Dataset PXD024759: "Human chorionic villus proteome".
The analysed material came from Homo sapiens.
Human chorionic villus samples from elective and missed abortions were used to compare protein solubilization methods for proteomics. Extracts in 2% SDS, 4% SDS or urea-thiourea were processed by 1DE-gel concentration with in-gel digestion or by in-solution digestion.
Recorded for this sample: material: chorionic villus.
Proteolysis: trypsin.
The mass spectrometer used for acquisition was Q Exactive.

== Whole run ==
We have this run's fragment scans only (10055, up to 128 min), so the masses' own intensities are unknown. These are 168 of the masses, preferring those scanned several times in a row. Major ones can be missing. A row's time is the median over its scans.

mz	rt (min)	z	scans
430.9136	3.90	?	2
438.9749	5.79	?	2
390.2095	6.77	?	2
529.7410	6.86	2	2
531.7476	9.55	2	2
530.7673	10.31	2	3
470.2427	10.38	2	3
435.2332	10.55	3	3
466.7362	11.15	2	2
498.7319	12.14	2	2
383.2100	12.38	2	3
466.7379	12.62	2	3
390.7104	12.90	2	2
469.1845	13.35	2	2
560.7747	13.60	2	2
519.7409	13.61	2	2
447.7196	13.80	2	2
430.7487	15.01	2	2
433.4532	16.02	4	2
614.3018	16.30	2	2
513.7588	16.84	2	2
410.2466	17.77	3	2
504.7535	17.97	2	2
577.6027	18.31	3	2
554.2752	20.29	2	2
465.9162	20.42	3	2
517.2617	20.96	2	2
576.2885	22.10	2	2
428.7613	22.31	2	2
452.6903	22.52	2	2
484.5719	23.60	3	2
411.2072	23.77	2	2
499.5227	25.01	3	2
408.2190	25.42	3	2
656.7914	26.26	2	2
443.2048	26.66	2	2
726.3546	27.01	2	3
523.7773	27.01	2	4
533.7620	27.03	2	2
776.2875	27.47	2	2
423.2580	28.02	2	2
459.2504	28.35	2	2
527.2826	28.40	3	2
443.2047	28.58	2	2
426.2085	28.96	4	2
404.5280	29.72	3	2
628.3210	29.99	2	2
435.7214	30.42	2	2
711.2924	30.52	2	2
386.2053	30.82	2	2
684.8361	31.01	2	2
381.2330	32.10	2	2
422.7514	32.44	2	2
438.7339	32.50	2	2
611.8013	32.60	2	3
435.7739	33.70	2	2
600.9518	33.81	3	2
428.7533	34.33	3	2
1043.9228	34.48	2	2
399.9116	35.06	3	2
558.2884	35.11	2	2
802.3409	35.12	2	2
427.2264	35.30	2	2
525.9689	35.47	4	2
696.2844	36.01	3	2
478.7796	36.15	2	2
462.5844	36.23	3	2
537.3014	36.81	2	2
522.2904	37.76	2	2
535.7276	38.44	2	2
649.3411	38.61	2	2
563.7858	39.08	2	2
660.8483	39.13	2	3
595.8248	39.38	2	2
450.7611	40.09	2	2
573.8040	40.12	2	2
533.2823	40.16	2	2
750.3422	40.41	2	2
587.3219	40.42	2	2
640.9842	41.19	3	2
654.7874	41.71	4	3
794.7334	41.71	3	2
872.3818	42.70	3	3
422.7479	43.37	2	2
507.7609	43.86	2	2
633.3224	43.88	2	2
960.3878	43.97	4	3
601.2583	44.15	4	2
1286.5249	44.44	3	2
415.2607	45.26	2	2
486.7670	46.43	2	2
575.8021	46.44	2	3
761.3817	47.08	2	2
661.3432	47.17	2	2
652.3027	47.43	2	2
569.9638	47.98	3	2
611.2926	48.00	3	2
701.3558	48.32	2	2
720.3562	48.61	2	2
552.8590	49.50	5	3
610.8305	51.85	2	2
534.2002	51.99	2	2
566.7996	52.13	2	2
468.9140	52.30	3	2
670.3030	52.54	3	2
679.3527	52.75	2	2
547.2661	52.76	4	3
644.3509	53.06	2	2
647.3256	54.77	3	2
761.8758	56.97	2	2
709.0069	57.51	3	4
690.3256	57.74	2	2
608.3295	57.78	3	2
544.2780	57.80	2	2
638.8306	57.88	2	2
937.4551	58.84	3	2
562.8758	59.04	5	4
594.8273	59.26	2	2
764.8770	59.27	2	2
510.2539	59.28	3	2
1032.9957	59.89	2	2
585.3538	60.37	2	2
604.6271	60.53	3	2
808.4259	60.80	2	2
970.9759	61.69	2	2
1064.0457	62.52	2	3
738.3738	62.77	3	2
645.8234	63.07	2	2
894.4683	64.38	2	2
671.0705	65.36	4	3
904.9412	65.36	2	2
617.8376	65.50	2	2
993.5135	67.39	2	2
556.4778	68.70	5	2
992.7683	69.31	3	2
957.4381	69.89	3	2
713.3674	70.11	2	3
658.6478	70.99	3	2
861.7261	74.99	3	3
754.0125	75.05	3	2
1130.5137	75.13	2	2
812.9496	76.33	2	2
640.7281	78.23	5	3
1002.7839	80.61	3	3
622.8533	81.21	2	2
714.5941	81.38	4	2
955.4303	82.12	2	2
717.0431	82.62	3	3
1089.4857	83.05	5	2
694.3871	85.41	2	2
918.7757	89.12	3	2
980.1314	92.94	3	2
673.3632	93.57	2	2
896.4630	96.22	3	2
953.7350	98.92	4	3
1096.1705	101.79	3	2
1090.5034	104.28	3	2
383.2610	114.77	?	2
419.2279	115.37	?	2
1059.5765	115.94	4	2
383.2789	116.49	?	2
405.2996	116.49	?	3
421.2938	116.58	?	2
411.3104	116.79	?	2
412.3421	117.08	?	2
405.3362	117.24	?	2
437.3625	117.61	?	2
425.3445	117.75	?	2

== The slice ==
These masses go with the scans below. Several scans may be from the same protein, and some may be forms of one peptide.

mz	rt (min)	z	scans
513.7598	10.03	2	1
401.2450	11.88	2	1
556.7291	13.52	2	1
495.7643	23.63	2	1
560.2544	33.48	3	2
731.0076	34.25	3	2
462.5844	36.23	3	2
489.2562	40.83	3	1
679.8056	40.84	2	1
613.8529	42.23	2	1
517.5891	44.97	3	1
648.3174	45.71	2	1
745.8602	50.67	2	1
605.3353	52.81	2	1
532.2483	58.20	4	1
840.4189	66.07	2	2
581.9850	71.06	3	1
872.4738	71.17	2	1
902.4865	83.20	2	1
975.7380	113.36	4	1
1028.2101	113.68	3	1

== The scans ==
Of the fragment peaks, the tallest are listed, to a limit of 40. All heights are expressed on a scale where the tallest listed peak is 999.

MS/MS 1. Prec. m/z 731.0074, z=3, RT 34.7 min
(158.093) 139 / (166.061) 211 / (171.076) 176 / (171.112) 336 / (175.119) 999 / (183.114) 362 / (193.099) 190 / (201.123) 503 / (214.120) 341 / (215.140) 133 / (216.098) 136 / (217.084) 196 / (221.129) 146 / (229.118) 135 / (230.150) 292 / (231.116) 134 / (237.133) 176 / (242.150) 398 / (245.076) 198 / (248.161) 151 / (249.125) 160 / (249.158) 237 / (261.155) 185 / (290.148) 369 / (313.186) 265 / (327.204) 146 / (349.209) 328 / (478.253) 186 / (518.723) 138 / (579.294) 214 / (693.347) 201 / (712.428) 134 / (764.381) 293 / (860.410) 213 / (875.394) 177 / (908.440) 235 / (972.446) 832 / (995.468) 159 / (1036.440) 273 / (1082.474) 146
What each peak is: none made
First choice: unknown

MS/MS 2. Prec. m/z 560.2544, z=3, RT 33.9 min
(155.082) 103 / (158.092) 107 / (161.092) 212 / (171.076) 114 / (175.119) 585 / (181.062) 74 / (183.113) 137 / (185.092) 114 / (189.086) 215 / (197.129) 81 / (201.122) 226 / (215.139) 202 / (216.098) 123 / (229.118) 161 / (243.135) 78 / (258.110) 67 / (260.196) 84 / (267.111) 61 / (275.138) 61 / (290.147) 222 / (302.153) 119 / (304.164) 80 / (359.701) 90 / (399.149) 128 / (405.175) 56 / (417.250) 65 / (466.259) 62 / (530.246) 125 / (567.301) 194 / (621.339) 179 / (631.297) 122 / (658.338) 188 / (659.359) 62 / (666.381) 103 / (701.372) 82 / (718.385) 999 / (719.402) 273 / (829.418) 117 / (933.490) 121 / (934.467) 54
What each peak is: 175.119 (y1+); 201.122 (a2+); 567.301 (y5-CH4SO+); 229.118 (b2+); 530.246 (y4+); 631.297 (y5+); 158.092 (y1-NH3+)
First choice: LDDPSGSNYVTAM[Oxidation]HR
Posterior probability: 0.90

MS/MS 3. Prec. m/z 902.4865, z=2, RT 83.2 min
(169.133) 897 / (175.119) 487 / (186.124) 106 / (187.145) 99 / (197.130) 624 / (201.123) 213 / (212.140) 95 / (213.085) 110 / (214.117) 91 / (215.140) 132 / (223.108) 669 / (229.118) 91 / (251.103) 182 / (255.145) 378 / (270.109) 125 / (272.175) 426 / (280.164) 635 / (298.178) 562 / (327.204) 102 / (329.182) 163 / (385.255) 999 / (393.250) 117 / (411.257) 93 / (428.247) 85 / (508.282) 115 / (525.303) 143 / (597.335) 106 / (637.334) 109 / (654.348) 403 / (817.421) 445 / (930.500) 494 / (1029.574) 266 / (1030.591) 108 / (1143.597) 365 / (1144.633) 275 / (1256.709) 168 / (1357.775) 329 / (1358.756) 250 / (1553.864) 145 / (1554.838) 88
What each peak is: 385.255 (y3+); 169.133 (internal PV-CO); 223.108 (a2+); 280.164 (internal PVT-H2O); 197.130 (internal PV); 298.178 (internal PVT); 930.500 (y8+); 175.119 (y1+); 817.421 (y7+); 272.175 (y2+); 654.348 (y6+); 255.145 (y2-NH3+); 1143.597 (y10+); 1029.574 (y9+); 201.123 (internal VT); 251.103 (b2+); 1256.709 (y11+); 329.182 (internal TLN); 1553.864 (y14+); 525.303 (internal PVTLN); 215.140 (internal TL); 270.109 (internal GPD); 213.085 (internal PD); 637.334 (y6-NH3+); 597.335 (y5+); 186.124 (internal NV-CO); 327.204 (internal LNV); 187.145 (internal TL-CO); 411.257 (internal PVTL); 214.117 (internal NV); 229.118 (internal DL); 428.247 (internal VTLN)
First choice: SYPVTLNVLYGPDLPR
Posterior probability: 0.99

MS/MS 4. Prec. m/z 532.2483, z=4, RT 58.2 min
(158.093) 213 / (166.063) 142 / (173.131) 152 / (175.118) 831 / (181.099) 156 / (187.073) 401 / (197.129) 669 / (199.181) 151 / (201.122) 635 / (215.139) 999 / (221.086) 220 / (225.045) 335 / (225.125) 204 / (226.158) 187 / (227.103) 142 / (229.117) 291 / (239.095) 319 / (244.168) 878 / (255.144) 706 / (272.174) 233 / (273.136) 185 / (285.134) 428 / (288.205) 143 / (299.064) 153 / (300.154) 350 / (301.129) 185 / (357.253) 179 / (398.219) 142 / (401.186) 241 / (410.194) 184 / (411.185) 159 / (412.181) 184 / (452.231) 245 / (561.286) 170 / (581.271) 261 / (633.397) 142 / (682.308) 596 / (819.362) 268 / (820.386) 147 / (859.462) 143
What each peak is: 175.118 (y1+); 201.122 (a2+); 682.308 (y5+); 229.117 (b2+); 819.362 (y6+); 581.271 (y4+); 452.231 (y3+); 401.186 (y6-H2O++); 158.093 (y1-NH3+); 410.194 (y6++); 398.219 (internal LFH)
First choice: VELFHYQDGAFHTEYNR
Posterior probability: 0.90

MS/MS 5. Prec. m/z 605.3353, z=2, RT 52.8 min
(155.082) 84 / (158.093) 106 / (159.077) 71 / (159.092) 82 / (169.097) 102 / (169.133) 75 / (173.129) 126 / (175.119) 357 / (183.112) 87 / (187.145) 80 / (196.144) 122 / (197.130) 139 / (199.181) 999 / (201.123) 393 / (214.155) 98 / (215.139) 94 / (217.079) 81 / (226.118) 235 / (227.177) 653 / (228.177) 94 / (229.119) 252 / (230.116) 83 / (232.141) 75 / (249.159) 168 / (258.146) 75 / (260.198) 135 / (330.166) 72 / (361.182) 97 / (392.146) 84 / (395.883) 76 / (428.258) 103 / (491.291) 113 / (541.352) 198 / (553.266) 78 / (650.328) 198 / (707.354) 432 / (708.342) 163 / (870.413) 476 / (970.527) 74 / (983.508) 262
What each peak is: 199.181 (a2+); 227.177 (b2+); 870.413 (y8+); 707.354 (y7+); 175.119 (y1+); 983.508 (y9+); 226.118 (internal GPA); 650.328 (y6+); 158.093 (y1-NH3+); 169.097 (internal PA); 155.082 (internal GP); 553.266 (y5+); 232.141 (y2+)
First choice: IIIYGPAYSGR
Posterior probability: 0.99

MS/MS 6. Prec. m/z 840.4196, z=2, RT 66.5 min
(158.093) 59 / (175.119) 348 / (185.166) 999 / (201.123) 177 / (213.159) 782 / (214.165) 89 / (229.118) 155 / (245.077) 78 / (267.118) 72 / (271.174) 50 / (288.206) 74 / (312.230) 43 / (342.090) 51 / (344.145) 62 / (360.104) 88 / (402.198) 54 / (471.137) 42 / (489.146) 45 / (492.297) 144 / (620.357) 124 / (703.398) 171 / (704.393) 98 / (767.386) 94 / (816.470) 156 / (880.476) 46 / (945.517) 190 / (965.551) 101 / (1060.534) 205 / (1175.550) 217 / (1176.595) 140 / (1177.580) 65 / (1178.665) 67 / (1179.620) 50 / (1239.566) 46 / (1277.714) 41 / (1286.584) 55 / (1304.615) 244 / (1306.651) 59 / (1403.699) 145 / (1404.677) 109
What each peak is: 185.166 (a2+); 213.159 (b2+); 175.119 (y1+); 1304.615 (y11-CH4SO+); 945.517 (y8-CH4SO+); 201.123 (internal VE-CO); 703.398 (y6-CH4SO+); 229.118 (internal VE); 492.297 (y4+); 620.357 (y5+); 767.386 (y6+); 360.104 (internal EDD); 245.077 (internal ED); 288.206 (y2+); 344.145 (internal VED); 158.093 (y1-NH3+); 271.174 (y2-NH3+); 1239.566 (y10+); 880.476 (y7+); 489.146 (internal EDDE); 312.230 (b3+)
First choice: VLVEDDEIM[Oxidation]QGFIR
Posterior probability: 0.99

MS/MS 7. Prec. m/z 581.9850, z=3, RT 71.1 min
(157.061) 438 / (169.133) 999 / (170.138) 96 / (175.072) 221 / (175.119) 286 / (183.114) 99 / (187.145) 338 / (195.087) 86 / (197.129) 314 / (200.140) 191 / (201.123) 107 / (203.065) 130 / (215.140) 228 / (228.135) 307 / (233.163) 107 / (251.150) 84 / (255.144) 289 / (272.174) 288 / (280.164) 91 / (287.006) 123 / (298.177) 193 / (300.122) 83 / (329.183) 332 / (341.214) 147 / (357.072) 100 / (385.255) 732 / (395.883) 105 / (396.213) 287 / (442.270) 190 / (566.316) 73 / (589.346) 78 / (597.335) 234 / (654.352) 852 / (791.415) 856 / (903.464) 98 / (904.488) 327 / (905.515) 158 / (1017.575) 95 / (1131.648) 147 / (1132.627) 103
What each peak is: 169.133 (internal PV-CO); 791.415 (y7+); 654.352 (y6+); 385.255 (y3+); 187.145 (internal TL-CO); 329.183 (internal TLN); 904.488 (y8+); 197.129 (internal PV); 228.135 (internal LN); 255.144 (y2-NH3+); 272.174 (y2+); 396.213 (y7++); 175.119 (y1+); 597.335 (y5+); 215.140 (internal TL); 175.072 (a2+); 298.177 (internal PVT); 200.140 (internal LN-CO); 1131.648 (y10+); 203.065 (b2+); 201.123 (internal VT); 183.114 (internal VT-H2O); 170.138 (internal PV-CO 13C); 1017.575 (y9+); 280.164 (internal PVT-H2O); 195.087 (internal HG); 251.150 (internal LH); 300.122 (b3+); 566.316 (y10++)
First choice: SDPVTLNLLHGPDLPR
Posterior probability: 0.99

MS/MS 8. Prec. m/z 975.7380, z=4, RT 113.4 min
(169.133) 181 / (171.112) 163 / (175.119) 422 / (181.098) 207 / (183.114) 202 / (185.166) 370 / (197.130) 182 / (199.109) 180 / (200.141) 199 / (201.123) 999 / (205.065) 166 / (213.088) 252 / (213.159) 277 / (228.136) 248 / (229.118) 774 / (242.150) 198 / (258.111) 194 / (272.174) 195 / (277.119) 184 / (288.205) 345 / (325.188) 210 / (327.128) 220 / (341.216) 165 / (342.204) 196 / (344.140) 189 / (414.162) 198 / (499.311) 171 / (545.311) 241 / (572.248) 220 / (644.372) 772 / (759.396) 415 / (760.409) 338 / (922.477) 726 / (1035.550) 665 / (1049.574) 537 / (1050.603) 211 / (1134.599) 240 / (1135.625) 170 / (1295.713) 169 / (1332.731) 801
What each peak is: 201.123 (a2+); 1332.731 (y11+); 229.118 (b2+); 644.372 (y5+); 922.477 (y7+); 1035.550 (y8+); 175.119 (y1+); 759.396 (y6+); 185.166 (internal VI-CO); 288.205 (y2+); 213.159 (internal VI); 228.136 (internal QV); 545.311 (y4+); 1134.599 (y9+); 572.248 (b5+); 181.098 (internal TP-H2O); 200.141 (internal QV-CO); 342.204 (b3+); 258.111 (internal EQ); 277.119 (internal FE); 199.109 (internal TP); 205.065 (internal GM[Oxidation]); 171.112 (internal TP-CO)
First choice: DLIDDLKSELSGNFEQVIVGM[Oxidation]M[Oxidation]TPTVLYDVQELR
Posterior probability: 0.90

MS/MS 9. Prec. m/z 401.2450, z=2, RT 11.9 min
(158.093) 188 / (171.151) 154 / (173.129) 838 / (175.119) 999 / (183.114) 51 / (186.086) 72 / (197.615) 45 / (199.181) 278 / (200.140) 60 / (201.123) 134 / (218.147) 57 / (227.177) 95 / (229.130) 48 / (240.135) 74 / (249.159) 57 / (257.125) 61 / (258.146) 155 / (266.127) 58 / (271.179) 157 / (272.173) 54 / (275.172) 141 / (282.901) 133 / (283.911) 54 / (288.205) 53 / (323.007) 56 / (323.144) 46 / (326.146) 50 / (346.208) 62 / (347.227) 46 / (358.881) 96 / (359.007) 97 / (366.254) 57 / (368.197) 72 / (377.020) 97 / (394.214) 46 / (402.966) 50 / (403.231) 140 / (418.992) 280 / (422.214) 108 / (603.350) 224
What each peak is: 175.119 (y1+); 603.350 (y5+); 158.093 (y1-NH3+); 171.151 (a2+); 403.231 (y3+)
First choice: VVTVEVR
Posterior probability: 0.55
Lower-ranked matches: something unlisted, probability 0.45

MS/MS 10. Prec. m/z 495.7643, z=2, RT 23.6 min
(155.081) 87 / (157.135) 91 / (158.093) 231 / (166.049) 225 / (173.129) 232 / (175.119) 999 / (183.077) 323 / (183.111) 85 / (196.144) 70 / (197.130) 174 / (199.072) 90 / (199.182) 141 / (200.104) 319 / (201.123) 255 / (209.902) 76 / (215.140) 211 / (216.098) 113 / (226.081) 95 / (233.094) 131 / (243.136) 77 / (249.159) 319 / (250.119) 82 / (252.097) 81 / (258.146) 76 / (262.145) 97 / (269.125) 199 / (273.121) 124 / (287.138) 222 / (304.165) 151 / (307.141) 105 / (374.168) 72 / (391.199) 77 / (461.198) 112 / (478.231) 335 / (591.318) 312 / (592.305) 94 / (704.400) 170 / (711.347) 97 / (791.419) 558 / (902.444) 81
What each peak is: 175.119 (y1+); 791.419 (y7+); 478.231 (y4+); 183.077 (b2-NH3+); 200.104 (b2+); 591.318 (y5+); 201.123 (internal SL); 173.129 (internal SL-CO); 158.093 (y1-NH3+); 287.138 (b3+); 269.125 (b3-H2O+); 704.400 (y6+); 273.121 (y2-NH3+); 216.098 (internal QS); 461.198 (y4-NH3+); 391.199 (y3+); 374.168 (y3-NH3+)
First choice: AQSLLSTDR
Posterior probability: 0.99

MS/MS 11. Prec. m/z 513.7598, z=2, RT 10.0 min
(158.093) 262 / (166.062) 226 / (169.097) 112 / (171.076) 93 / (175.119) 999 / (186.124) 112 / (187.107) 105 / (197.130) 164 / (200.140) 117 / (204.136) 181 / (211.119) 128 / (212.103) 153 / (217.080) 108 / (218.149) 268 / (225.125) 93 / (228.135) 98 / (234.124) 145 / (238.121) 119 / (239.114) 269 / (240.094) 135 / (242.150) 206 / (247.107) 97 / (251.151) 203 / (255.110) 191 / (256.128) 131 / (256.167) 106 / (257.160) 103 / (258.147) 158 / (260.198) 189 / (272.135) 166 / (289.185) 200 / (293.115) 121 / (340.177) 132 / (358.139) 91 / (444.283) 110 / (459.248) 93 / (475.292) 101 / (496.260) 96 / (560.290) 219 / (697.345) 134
What each peak is: 175.119 (y1+); 158.093 (y1-NH3+); 560.290 (y4+); 272.135 (y4-NH3++); 697.345 (y5+); 340.177 (y5-H2O++); 217.080 (b2+); 459.248 (y3+)
First choice: TDIHTFHR
Posterior probability: 0.99

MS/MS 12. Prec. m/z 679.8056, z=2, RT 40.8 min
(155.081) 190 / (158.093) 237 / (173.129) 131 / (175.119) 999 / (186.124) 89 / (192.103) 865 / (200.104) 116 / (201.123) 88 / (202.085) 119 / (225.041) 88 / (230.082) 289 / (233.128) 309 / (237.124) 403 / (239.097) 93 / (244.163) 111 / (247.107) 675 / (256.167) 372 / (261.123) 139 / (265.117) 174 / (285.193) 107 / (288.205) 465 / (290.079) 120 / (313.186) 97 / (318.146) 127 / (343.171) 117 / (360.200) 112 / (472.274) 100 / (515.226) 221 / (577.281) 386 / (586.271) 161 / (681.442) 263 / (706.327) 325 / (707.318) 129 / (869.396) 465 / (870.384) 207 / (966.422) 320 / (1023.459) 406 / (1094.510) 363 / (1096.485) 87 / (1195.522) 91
What each peak is: 175.119 (y1+); 247.107 (b2-H2O+); 288.205 (y2+); 869.396 (y6+); 1023.459 (y8+); 237.124 (a2+); 577.281 (y4+); 1094.510 (y9+); 706.327 (y5+); 966.422 (y7+); 233.128 (internal PY-CO); 158.093 (y1-NH3+); 155.081 (internal GP); 265.117 (b2+); 261.123 (internal PY); 318.146 (b3-H2O+); 1195.522 (y10+)
First choice: YTAGPYEC[Carbamidomethyl]EIR
Posterior probability: 0.99

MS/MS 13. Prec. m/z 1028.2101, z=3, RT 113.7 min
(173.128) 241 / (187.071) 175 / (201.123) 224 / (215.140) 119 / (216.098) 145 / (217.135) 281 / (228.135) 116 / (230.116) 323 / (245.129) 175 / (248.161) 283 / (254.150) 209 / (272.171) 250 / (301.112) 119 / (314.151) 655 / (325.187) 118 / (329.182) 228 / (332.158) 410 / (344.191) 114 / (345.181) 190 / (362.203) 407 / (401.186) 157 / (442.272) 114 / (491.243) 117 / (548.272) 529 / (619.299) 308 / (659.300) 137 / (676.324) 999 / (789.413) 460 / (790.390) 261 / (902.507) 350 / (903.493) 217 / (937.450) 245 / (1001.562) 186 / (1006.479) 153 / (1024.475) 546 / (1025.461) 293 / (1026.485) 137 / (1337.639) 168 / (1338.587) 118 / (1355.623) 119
What each peak is: 676.324 (y7+); 314.151 (internal FSP-H2O); 1024.475 (b9+); 548.272 (y5+); 789.413 (y8+); 332.158 (internal FSP); 362.203 (y3+); 902.507 (y9+); 230.116 (internal TQ); 619.299 (y6+); 248.161 (y2+); 217.135 (internal PF-CO); 790.390 (b7+); 937.450 (b8+); 173.128 (internal SI-CO); 329.182 (internal TQV); 201.123 (internal SI); 345.181 (y3-NH3+); 1001.562 (y10+); 187.071 (internal GE); 245.129 (internal PF); 1337.639 (b12-H2O+); 1006.479 (b9-H2O+); 216.098 (internal TN); 659.300 (y7-NH3+); 301.112 (internal GEN); 215.140 (internal LT); 1355.623 (b12+); 1338.587 (b12-NH3+); 491.243 (y4+); 228.135 (internal QV); 344.191 (y3-H2O+)
First choice: KVETNM[Oxidation]AFSPFSIASLLTQVLLGAGENTK
Posterior probability: 0.90

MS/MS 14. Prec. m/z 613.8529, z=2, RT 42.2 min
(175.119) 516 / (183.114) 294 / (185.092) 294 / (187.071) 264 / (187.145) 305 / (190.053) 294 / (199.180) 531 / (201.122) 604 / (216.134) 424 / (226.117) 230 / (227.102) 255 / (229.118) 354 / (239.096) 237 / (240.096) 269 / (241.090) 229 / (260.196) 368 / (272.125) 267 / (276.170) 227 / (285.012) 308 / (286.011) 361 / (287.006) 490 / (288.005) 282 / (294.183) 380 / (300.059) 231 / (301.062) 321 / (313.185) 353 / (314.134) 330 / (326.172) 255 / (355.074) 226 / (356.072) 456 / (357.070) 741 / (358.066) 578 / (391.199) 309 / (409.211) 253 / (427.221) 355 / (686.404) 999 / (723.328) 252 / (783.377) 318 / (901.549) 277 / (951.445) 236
What each peak is: 686.404 (y6+); 201.122 (a2+); 260.196 (y2+); 427.221 (internal PESI); 229.118 (b2+); 313.185 (internal PSK); 314.134 (internal PES); 901.549 (y8+); 326.172 (b3+)
First choice: IDPSKPESILK
Posterior probability: 0.90

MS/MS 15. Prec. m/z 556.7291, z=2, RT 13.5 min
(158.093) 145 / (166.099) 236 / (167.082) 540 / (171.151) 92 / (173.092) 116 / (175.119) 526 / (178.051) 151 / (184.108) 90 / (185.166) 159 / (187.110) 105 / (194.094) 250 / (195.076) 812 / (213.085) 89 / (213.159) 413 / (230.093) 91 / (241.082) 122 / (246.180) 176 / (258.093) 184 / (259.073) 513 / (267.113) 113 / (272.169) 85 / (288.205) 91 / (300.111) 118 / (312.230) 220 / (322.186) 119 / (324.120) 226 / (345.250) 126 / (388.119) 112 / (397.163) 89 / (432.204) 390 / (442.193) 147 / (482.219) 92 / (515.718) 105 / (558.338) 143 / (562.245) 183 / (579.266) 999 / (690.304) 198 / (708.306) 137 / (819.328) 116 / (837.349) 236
What each peak is: 579.266 (y4+); 259.073 (b2-NH3+); 837.349 (y6+); 690.304 (y5-H2O+); 258.093 (b2-H2O+); 562.245 (y4-NH3+); 708.306 (y5+); 322.186 (y2+); 819.328 (y6-H2O+); 388.119 (b3-NH3+); 482.219 (y3+)
First choice: QM[Oxidation]EEPC[Carbamidomethyl]RF
Posterior probability: 0.99

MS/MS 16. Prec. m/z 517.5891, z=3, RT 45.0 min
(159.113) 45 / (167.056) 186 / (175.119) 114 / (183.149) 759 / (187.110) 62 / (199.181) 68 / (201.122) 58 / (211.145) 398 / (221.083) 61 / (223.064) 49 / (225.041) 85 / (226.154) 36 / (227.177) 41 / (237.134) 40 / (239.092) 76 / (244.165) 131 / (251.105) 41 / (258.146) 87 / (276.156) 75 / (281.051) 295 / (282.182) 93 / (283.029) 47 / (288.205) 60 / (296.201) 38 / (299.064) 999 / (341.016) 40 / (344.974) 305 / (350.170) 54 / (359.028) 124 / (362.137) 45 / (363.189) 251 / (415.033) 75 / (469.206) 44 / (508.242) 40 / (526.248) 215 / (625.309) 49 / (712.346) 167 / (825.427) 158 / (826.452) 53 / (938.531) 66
What each peak is: 244.165 (y2+); 187.110 (y3++); 469.206 (b4-H2O+); 226.154 (y2-H2O+)
First choice: ENKDVLAFTC[Carbamidomethyl]EPK
Posterior probability: 0.60
Lower-ranked matches: something unlisted, probability 0.40

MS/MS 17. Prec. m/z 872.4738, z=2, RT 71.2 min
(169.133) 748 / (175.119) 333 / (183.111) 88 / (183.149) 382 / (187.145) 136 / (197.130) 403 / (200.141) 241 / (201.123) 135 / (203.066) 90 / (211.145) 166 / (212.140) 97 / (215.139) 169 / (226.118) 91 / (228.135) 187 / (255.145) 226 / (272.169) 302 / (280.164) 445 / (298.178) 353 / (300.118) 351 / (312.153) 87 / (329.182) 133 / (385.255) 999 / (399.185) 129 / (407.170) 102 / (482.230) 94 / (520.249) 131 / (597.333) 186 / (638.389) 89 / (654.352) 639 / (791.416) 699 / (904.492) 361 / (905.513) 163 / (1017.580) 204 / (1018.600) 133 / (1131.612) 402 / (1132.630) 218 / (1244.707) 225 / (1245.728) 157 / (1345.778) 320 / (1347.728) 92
Same neutral mass as scan 7, at another charge and at about the same time. The peaks in common include that scan's y1+, y2+, y3+, y5+, y6+, y7+, y8+ and y9+.
What each peak is: 385.255 (y3+); 169.133 (internal PV-CO); 791.416 (y7+); 654.352 (y6+); 197.130 (internal PV); 1131.612 (y10+); 183.149 (internal LP-CO); 904.492 (y8+); 300.118 (b3+); 175.119 (y1+); 1345.778 (y12+); 272.169 (y2+); 255.145 (y2-NH3+); 1244.707 (y11+); 1017.580 (y9+); 228.135 (internal LN); 597.333 (y5+); 215.139 (internal TL); 211.145 (internal LP); 187.145 (internal TL-CO); 201.123 (internal VT); 329.182 (internal TLN); 399.185 (b4+); 482.230 (b5-H2O+); 203.066 (b2+); 638.389 (internal PVTLNL); 183.111 (internal VT-H2O); 312.153 (internal DPV)
First choice: SDPVTLNLLHGPDLPR
Posterior probability: 0.99

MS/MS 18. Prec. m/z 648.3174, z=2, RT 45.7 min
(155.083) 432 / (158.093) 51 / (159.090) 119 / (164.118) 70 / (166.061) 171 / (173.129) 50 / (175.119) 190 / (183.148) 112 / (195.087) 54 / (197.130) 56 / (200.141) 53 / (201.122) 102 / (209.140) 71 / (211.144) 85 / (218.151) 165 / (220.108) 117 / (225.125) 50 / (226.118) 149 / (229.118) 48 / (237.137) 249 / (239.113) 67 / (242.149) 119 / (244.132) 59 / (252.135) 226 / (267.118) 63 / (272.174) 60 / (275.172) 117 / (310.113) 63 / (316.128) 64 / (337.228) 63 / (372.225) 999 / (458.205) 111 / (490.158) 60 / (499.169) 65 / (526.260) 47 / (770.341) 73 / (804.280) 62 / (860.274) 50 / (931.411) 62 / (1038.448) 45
What each peak is: 372.225 (y4+); 155.083 (b2+); 252.135 (b3+); 218.151 (y2+); 226.118 (internal PGA); 159.090 (Imm-W); 275.172 (y3+); 183.148 (internal PL-CO); 201.122 (y2-NH3+); 211.144 (internal PL); 770.341 (internal PLWEED); 316.128 (internal WE); 931.411 (y8+); 200.141 (y2-H2O+)
First choice: GPPLWEEDPGAK
Posterior probability: 0.99

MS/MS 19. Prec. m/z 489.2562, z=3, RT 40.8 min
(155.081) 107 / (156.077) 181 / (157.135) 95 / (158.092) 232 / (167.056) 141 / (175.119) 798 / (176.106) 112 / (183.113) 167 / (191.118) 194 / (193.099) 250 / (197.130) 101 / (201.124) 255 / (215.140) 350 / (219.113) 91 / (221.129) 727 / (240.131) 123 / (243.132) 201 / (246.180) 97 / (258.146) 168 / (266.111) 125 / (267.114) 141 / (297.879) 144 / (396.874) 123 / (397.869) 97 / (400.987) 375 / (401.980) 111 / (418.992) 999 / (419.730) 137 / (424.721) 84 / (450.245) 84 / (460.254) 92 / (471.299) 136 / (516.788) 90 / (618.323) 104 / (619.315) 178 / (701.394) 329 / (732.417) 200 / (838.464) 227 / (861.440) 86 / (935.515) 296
What each peak is: 175.119 (y1+); 158.092 (y1-NH3+); 619.315 (y10-NH3++)
First choice: NPYRSLVAEFNR
Posterior probability: 0.55
Lower-ranked matches: something unlisted, probability 0.45

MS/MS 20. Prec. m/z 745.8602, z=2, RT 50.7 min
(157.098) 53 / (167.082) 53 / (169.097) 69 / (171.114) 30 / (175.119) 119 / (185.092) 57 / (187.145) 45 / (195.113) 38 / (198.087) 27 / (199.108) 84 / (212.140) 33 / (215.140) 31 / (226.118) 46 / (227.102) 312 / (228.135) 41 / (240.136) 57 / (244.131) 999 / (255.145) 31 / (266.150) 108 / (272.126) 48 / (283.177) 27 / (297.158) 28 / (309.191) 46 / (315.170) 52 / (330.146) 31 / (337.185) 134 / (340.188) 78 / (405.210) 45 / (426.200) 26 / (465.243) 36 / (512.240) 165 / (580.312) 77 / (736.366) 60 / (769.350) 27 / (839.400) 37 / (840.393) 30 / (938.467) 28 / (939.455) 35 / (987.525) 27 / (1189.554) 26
What each peak is: 244.131 (y2+); 227.102 (y2-NH3+); 337.185 (internal PPAA); 266.150 (internal PPA); 340.188 (internal PEL); 580.312 (y6+); 169.097 (internal PA); 240.136 (internal PAA); 157.098 (internal VG); 315.170 (y3+); 272.126 (internal VGD); 226.118 (y2-H2O+); 228.135 (b3+); 195.113 (internal PP); 171.114 (internal AV); 297.158 (y3-H2O+); 1189.554 (y12-NH3+)
First choice: GAVGDPELGDPPAAPQ
Posterior probability: 0.90

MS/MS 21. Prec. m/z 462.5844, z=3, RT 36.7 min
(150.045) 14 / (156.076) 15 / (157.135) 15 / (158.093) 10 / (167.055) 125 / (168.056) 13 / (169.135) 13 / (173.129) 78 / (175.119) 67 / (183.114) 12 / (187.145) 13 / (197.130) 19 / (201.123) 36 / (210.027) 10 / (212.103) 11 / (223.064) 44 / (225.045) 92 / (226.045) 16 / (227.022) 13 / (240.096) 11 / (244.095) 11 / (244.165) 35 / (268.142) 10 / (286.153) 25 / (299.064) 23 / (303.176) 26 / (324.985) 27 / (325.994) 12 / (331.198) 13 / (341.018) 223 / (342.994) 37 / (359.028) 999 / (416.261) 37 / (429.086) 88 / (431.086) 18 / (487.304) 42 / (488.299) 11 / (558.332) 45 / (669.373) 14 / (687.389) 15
What each peak is: 175.119 (y1+); 558.332 (y5+); 487.304 (y4+); 416.261 (y3+); 303.176 (y2+); 286.153 (y2-NH3+); 687.389 (y6+); 669.373 (y6-H2O+); 183.114 (b2-NH3+); 158.093 (y1-NH3+)
First choice: AKQEELEAALQR
Posterior probability: 0.90

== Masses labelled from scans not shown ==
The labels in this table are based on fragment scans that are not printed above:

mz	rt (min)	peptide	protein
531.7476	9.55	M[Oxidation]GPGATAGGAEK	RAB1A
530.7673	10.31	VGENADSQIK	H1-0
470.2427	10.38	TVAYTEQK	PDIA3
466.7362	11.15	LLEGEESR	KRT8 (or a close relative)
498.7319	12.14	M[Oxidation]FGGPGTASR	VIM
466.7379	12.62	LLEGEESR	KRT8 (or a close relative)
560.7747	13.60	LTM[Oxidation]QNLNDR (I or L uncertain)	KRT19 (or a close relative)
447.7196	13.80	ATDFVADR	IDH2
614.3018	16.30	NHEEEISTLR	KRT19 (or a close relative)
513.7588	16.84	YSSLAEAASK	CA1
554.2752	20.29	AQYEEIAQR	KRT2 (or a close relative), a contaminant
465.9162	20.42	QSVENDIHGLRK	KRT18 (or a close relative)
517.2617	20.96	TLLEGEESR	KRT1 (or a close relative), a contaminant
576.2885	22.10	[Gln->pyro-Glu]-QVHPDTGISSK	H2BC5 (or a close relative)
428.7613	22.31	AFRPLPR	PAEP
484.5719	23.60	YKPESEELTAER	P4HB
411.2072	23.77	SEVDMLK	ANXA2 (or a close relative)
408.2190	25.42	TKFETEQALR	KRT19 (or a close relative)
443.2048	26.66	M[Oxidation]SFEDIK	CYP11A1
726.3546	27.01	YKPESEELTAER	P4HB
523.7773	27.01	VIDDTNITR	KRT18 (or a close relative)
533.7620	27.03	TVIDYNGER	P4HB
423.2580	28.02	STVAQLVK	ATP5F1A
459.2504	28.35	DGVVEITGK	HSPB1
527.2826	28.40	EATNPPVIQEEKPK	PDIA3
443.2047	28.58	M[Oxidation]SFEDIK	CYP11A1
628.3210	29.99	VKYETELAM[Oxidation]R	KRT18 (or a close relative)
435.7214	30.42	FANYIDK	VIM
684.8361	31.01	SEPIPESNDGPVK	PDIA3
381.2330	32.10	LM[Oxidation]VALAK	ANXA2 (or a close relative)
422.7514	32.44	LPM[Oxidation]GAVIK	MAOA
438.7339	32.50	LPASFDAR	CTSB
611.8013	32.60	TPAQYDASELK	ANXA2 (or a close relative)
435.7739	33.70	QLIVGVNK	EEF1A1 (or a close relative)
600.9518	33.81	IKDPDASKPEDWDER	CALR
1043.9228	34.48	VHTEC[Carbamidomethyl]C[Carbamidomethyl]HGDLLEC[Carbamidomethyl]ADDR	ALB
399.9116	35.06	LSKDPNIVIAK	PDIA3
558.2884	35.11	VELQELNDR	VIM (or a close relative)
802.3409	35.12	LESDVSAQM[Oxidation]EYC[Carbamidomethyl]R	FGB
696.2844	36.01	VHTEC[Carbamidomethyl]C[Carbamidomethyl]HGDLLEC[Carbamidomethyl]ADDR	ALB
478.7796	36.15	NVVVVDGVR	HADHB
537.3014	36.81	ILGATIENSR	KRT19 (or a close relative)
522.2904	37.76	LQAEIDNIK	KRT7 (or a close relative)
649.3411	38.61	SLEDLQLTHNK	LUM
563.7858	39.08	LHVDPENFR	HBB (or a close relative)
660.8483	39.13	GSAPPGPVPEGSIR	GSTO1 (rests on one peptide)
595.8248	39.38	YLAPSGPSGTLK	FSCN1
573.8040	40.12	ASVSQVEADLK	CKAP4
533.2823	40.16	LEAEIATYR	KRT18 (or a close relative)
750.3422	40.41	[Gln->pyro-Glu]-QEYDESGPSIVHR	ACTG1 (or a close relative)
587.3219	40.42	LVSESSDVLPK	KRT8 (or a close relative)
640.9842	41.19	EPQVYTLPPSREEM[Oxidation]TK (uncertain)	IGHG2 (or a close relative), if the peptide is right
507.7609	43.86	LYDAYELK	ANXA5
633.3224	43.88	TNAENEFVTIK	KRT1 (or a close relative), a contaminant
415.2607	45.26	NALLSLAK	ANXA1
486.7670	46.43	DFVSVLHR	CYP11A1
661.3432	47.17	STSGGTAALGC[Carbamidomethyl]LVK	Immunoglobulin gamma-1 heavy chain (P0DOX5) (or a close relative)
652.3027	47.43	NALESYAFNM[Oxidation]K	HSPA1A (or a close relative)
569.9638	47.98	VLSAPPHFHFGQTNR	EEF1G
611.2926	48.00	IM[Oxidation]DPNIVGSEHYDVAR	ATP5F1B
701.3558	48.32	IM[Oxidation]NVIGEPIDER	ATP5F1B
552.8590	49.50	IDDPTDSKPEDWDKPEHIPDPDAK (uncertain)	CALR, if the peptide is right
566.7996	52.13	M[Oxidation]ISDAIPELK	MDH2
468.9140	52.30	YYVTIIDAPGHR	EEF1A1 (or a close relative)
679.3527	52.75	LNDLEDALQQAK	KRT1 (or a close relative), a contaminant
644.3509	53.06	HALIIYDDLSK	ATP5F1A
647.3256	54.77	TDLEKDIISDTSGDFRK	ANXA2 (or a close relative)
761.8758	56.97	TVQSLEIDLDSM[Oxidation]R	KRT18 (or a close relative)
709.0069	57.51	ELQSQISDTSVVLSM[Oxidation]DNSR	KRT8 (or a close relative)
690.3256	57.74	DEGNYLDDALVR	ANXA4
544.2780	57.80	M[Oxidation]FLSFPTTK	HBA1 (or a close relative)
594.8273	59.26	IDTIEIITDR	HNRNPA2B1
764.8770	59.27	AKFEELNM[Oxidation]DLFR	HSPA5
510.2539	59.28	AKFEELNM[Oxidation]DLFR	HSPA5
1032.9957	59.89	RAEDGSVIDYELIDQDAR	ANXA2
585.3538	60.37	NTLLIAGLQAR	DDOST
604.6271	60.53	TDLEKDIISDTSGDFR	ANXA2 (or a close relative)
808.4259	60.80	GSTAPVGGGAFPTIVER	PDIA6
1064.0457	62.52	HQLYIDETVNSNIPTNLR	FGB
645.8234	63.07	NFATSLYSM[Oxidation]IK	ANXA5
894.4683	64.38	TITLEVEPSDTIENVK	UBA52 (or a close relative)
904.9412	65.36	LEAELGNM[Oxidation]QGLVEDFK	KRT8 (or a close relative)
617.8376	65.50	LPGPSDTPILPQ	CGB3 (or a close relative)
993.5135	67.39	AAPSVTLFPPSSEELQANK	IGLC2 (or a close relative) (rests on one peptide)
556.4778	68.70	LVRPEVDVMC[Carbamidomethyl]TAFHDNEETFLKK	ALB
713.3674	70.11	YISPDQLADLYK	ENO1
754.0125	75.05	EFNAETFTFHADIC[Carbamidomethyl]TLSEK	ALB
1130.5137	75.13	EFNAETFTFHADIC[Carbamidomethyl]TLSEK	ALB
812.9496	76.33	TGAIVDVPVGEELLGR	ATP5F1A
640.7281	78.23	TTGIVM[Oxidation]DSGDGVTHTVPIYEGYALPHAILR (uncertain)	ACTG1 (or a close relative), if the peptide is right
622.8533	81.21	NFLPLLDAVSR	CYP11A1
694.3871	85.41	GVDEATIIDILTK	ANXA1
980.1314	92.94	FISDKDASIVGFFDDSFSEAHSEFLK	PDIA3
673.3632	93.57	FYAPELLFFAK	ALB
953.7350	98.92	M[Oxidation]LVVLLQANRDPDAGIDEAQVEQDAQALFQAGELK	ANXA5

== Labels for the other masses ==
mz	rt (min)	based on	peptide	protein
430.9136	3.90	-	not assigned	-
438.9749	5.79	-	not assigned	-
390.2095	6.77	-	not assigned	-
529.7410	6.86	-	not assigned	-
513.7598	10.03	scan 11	TDIHTFHR	HSD17B1
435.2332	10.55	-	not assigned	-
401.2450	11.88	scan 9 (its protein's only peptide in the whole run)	VVTVEVR (uncertain)	SDK1, if the peptide is right (rests on one peptide)
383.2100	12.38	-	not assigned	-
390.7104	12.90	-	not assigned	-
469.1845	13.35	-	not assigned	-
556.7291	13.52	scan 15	QM[Oxidation]EEPC[Carbamidomethyl]RF	PAEP
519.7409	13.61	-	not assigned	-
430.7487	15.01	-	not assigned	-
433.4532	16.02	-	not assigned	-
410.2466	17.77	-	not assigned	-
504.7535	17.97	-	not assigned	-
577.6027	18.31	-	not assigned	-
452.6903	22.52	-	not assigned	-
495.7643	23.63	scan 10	AQSLLSTDR	PSMD11
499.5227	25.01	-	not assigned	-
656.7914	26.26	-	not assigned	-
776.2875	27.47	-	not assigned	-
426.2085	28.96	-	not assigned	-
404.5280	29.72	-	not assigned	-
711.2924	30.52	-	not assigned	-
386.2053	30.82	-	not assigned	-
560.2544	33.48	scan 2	LDDPSGSNYVTAM[Oxidation]HR	HSD17B1
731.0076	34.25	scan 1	not assigned	-
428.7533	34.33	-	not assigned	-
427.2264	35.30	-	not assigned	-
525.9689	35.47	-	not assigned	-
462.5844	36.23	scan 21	AKQEELEAALQR	KRT7 (or a close relative)
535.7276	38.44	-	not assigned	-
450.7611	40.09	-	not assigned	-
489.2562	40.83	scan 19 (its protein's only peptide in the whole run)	NPYRSLVAEFNR (uncertain)	WSCD1, if the peptide is right (rests on one peptide)
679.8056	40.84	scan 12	YTAGPYEC[Carbamidomethyl]EIR	PSG3 (or a close relative)
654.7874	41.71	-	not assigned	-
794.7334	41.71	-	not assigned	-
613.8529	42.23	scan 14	IDPSKPESILK	MESD
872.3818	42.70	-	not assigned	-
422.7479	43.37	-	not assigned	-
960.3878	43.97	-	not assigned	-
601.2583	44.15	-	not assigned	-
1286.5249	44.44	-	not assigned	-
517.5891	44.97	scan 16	ENKDVLAFTC[Carbamidomethyl]EPK (uncertain)	PSG3 (or a close relative), if the peptide is right
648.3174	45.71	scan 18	GPPLWEEDPGAK	PDIA5
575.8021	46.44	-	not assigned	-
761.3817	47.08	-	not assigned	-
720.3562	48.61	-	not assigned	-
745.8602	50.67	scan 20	GAVGDPELGDPPAAPQ	HSD17B1
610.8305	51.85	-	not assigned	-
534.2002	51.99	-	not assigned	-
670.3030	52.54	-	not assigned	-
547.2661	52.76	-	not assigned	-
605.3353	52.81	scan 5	IIIYGPAYSGR	PSG3 (or a close relative)
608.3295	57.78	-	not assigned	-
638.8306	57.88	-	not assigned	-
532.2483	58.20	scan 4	VELFHYQDGAFHTEYNR	PDIA5
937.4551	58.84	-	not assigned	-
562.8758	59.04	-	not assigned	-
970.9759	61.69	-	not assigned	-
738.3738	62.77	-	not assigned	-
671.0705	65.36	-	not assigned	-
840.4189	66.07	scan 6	VLVEDDEIM[Oxidation]QGFIR	PAEP
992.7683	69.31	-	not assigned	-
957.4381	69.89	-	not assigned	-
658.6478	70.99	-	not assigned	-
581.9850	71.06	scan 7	SDPVTLNLLHGPDLPR	PSG2 (or a close relative)
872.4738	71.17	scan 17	SDPVTLNLLHGPDLPR	PSG2 (or a close relative)
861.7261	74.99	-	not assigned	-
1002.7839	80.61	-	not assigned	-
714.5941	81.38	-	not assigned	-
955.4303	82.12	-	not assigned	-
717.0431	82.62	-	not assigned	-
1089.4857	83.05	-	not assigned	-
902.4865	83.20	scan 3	SYPVTLNVLYGPDLPR	PSG3 (or a close relative)
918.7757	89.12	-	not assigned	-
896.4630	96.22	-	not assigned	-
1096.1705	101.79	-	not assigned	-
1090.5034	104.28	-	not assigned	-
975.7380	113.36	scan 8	DLIDDLKSELSGNFEQVIVGM[Oxidation]M[Oxidation]TPTVLYDVQELR	ANXA4
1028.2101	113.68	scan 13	KVETNM[Oxidation]AFSPFSIASLLTQVLLGAGENTK	SERPING1
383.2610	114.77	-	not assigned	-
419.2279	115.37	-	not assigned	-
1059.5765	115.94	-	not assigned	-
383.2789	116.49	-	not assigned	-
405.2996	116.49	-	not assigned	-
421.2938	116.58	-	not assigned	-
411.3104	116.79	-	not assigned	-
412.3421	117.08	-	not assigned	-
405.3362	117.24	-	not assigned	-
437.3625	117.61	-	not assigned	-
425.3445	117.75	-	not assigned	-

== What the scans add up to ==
- Scans 2, 11 and 20: 3 peptides of 17-beta-hydroxysteroid dehydrogenase type 1 (HSD17B1, P14061). These scans cover residues 208-215, 268-282 and 313-328 of its 328 residues.
- Scans 3, 5 and 12: 3 peptides of Pregnancy-specific beta-1-glycoprotein 3 (PSG3, Q16557). These scans cover residues 88-98, 210-220 and 321-336 of its 428 residues. Each could also come from a close relative. Scan 16 may belong here too.
- Scans 4 and 18: 2 peptides of Protein disulfide-isomerase A5 (PDIA5, Q14554). These scans cover residues 108-124 and 140-151 of its 519 residues.
- Scans 6 and 15: 2 peptides of Glycodelin (PAEP, P09466). These scans cover residues 143-156 and 173-180 of its 180 residues.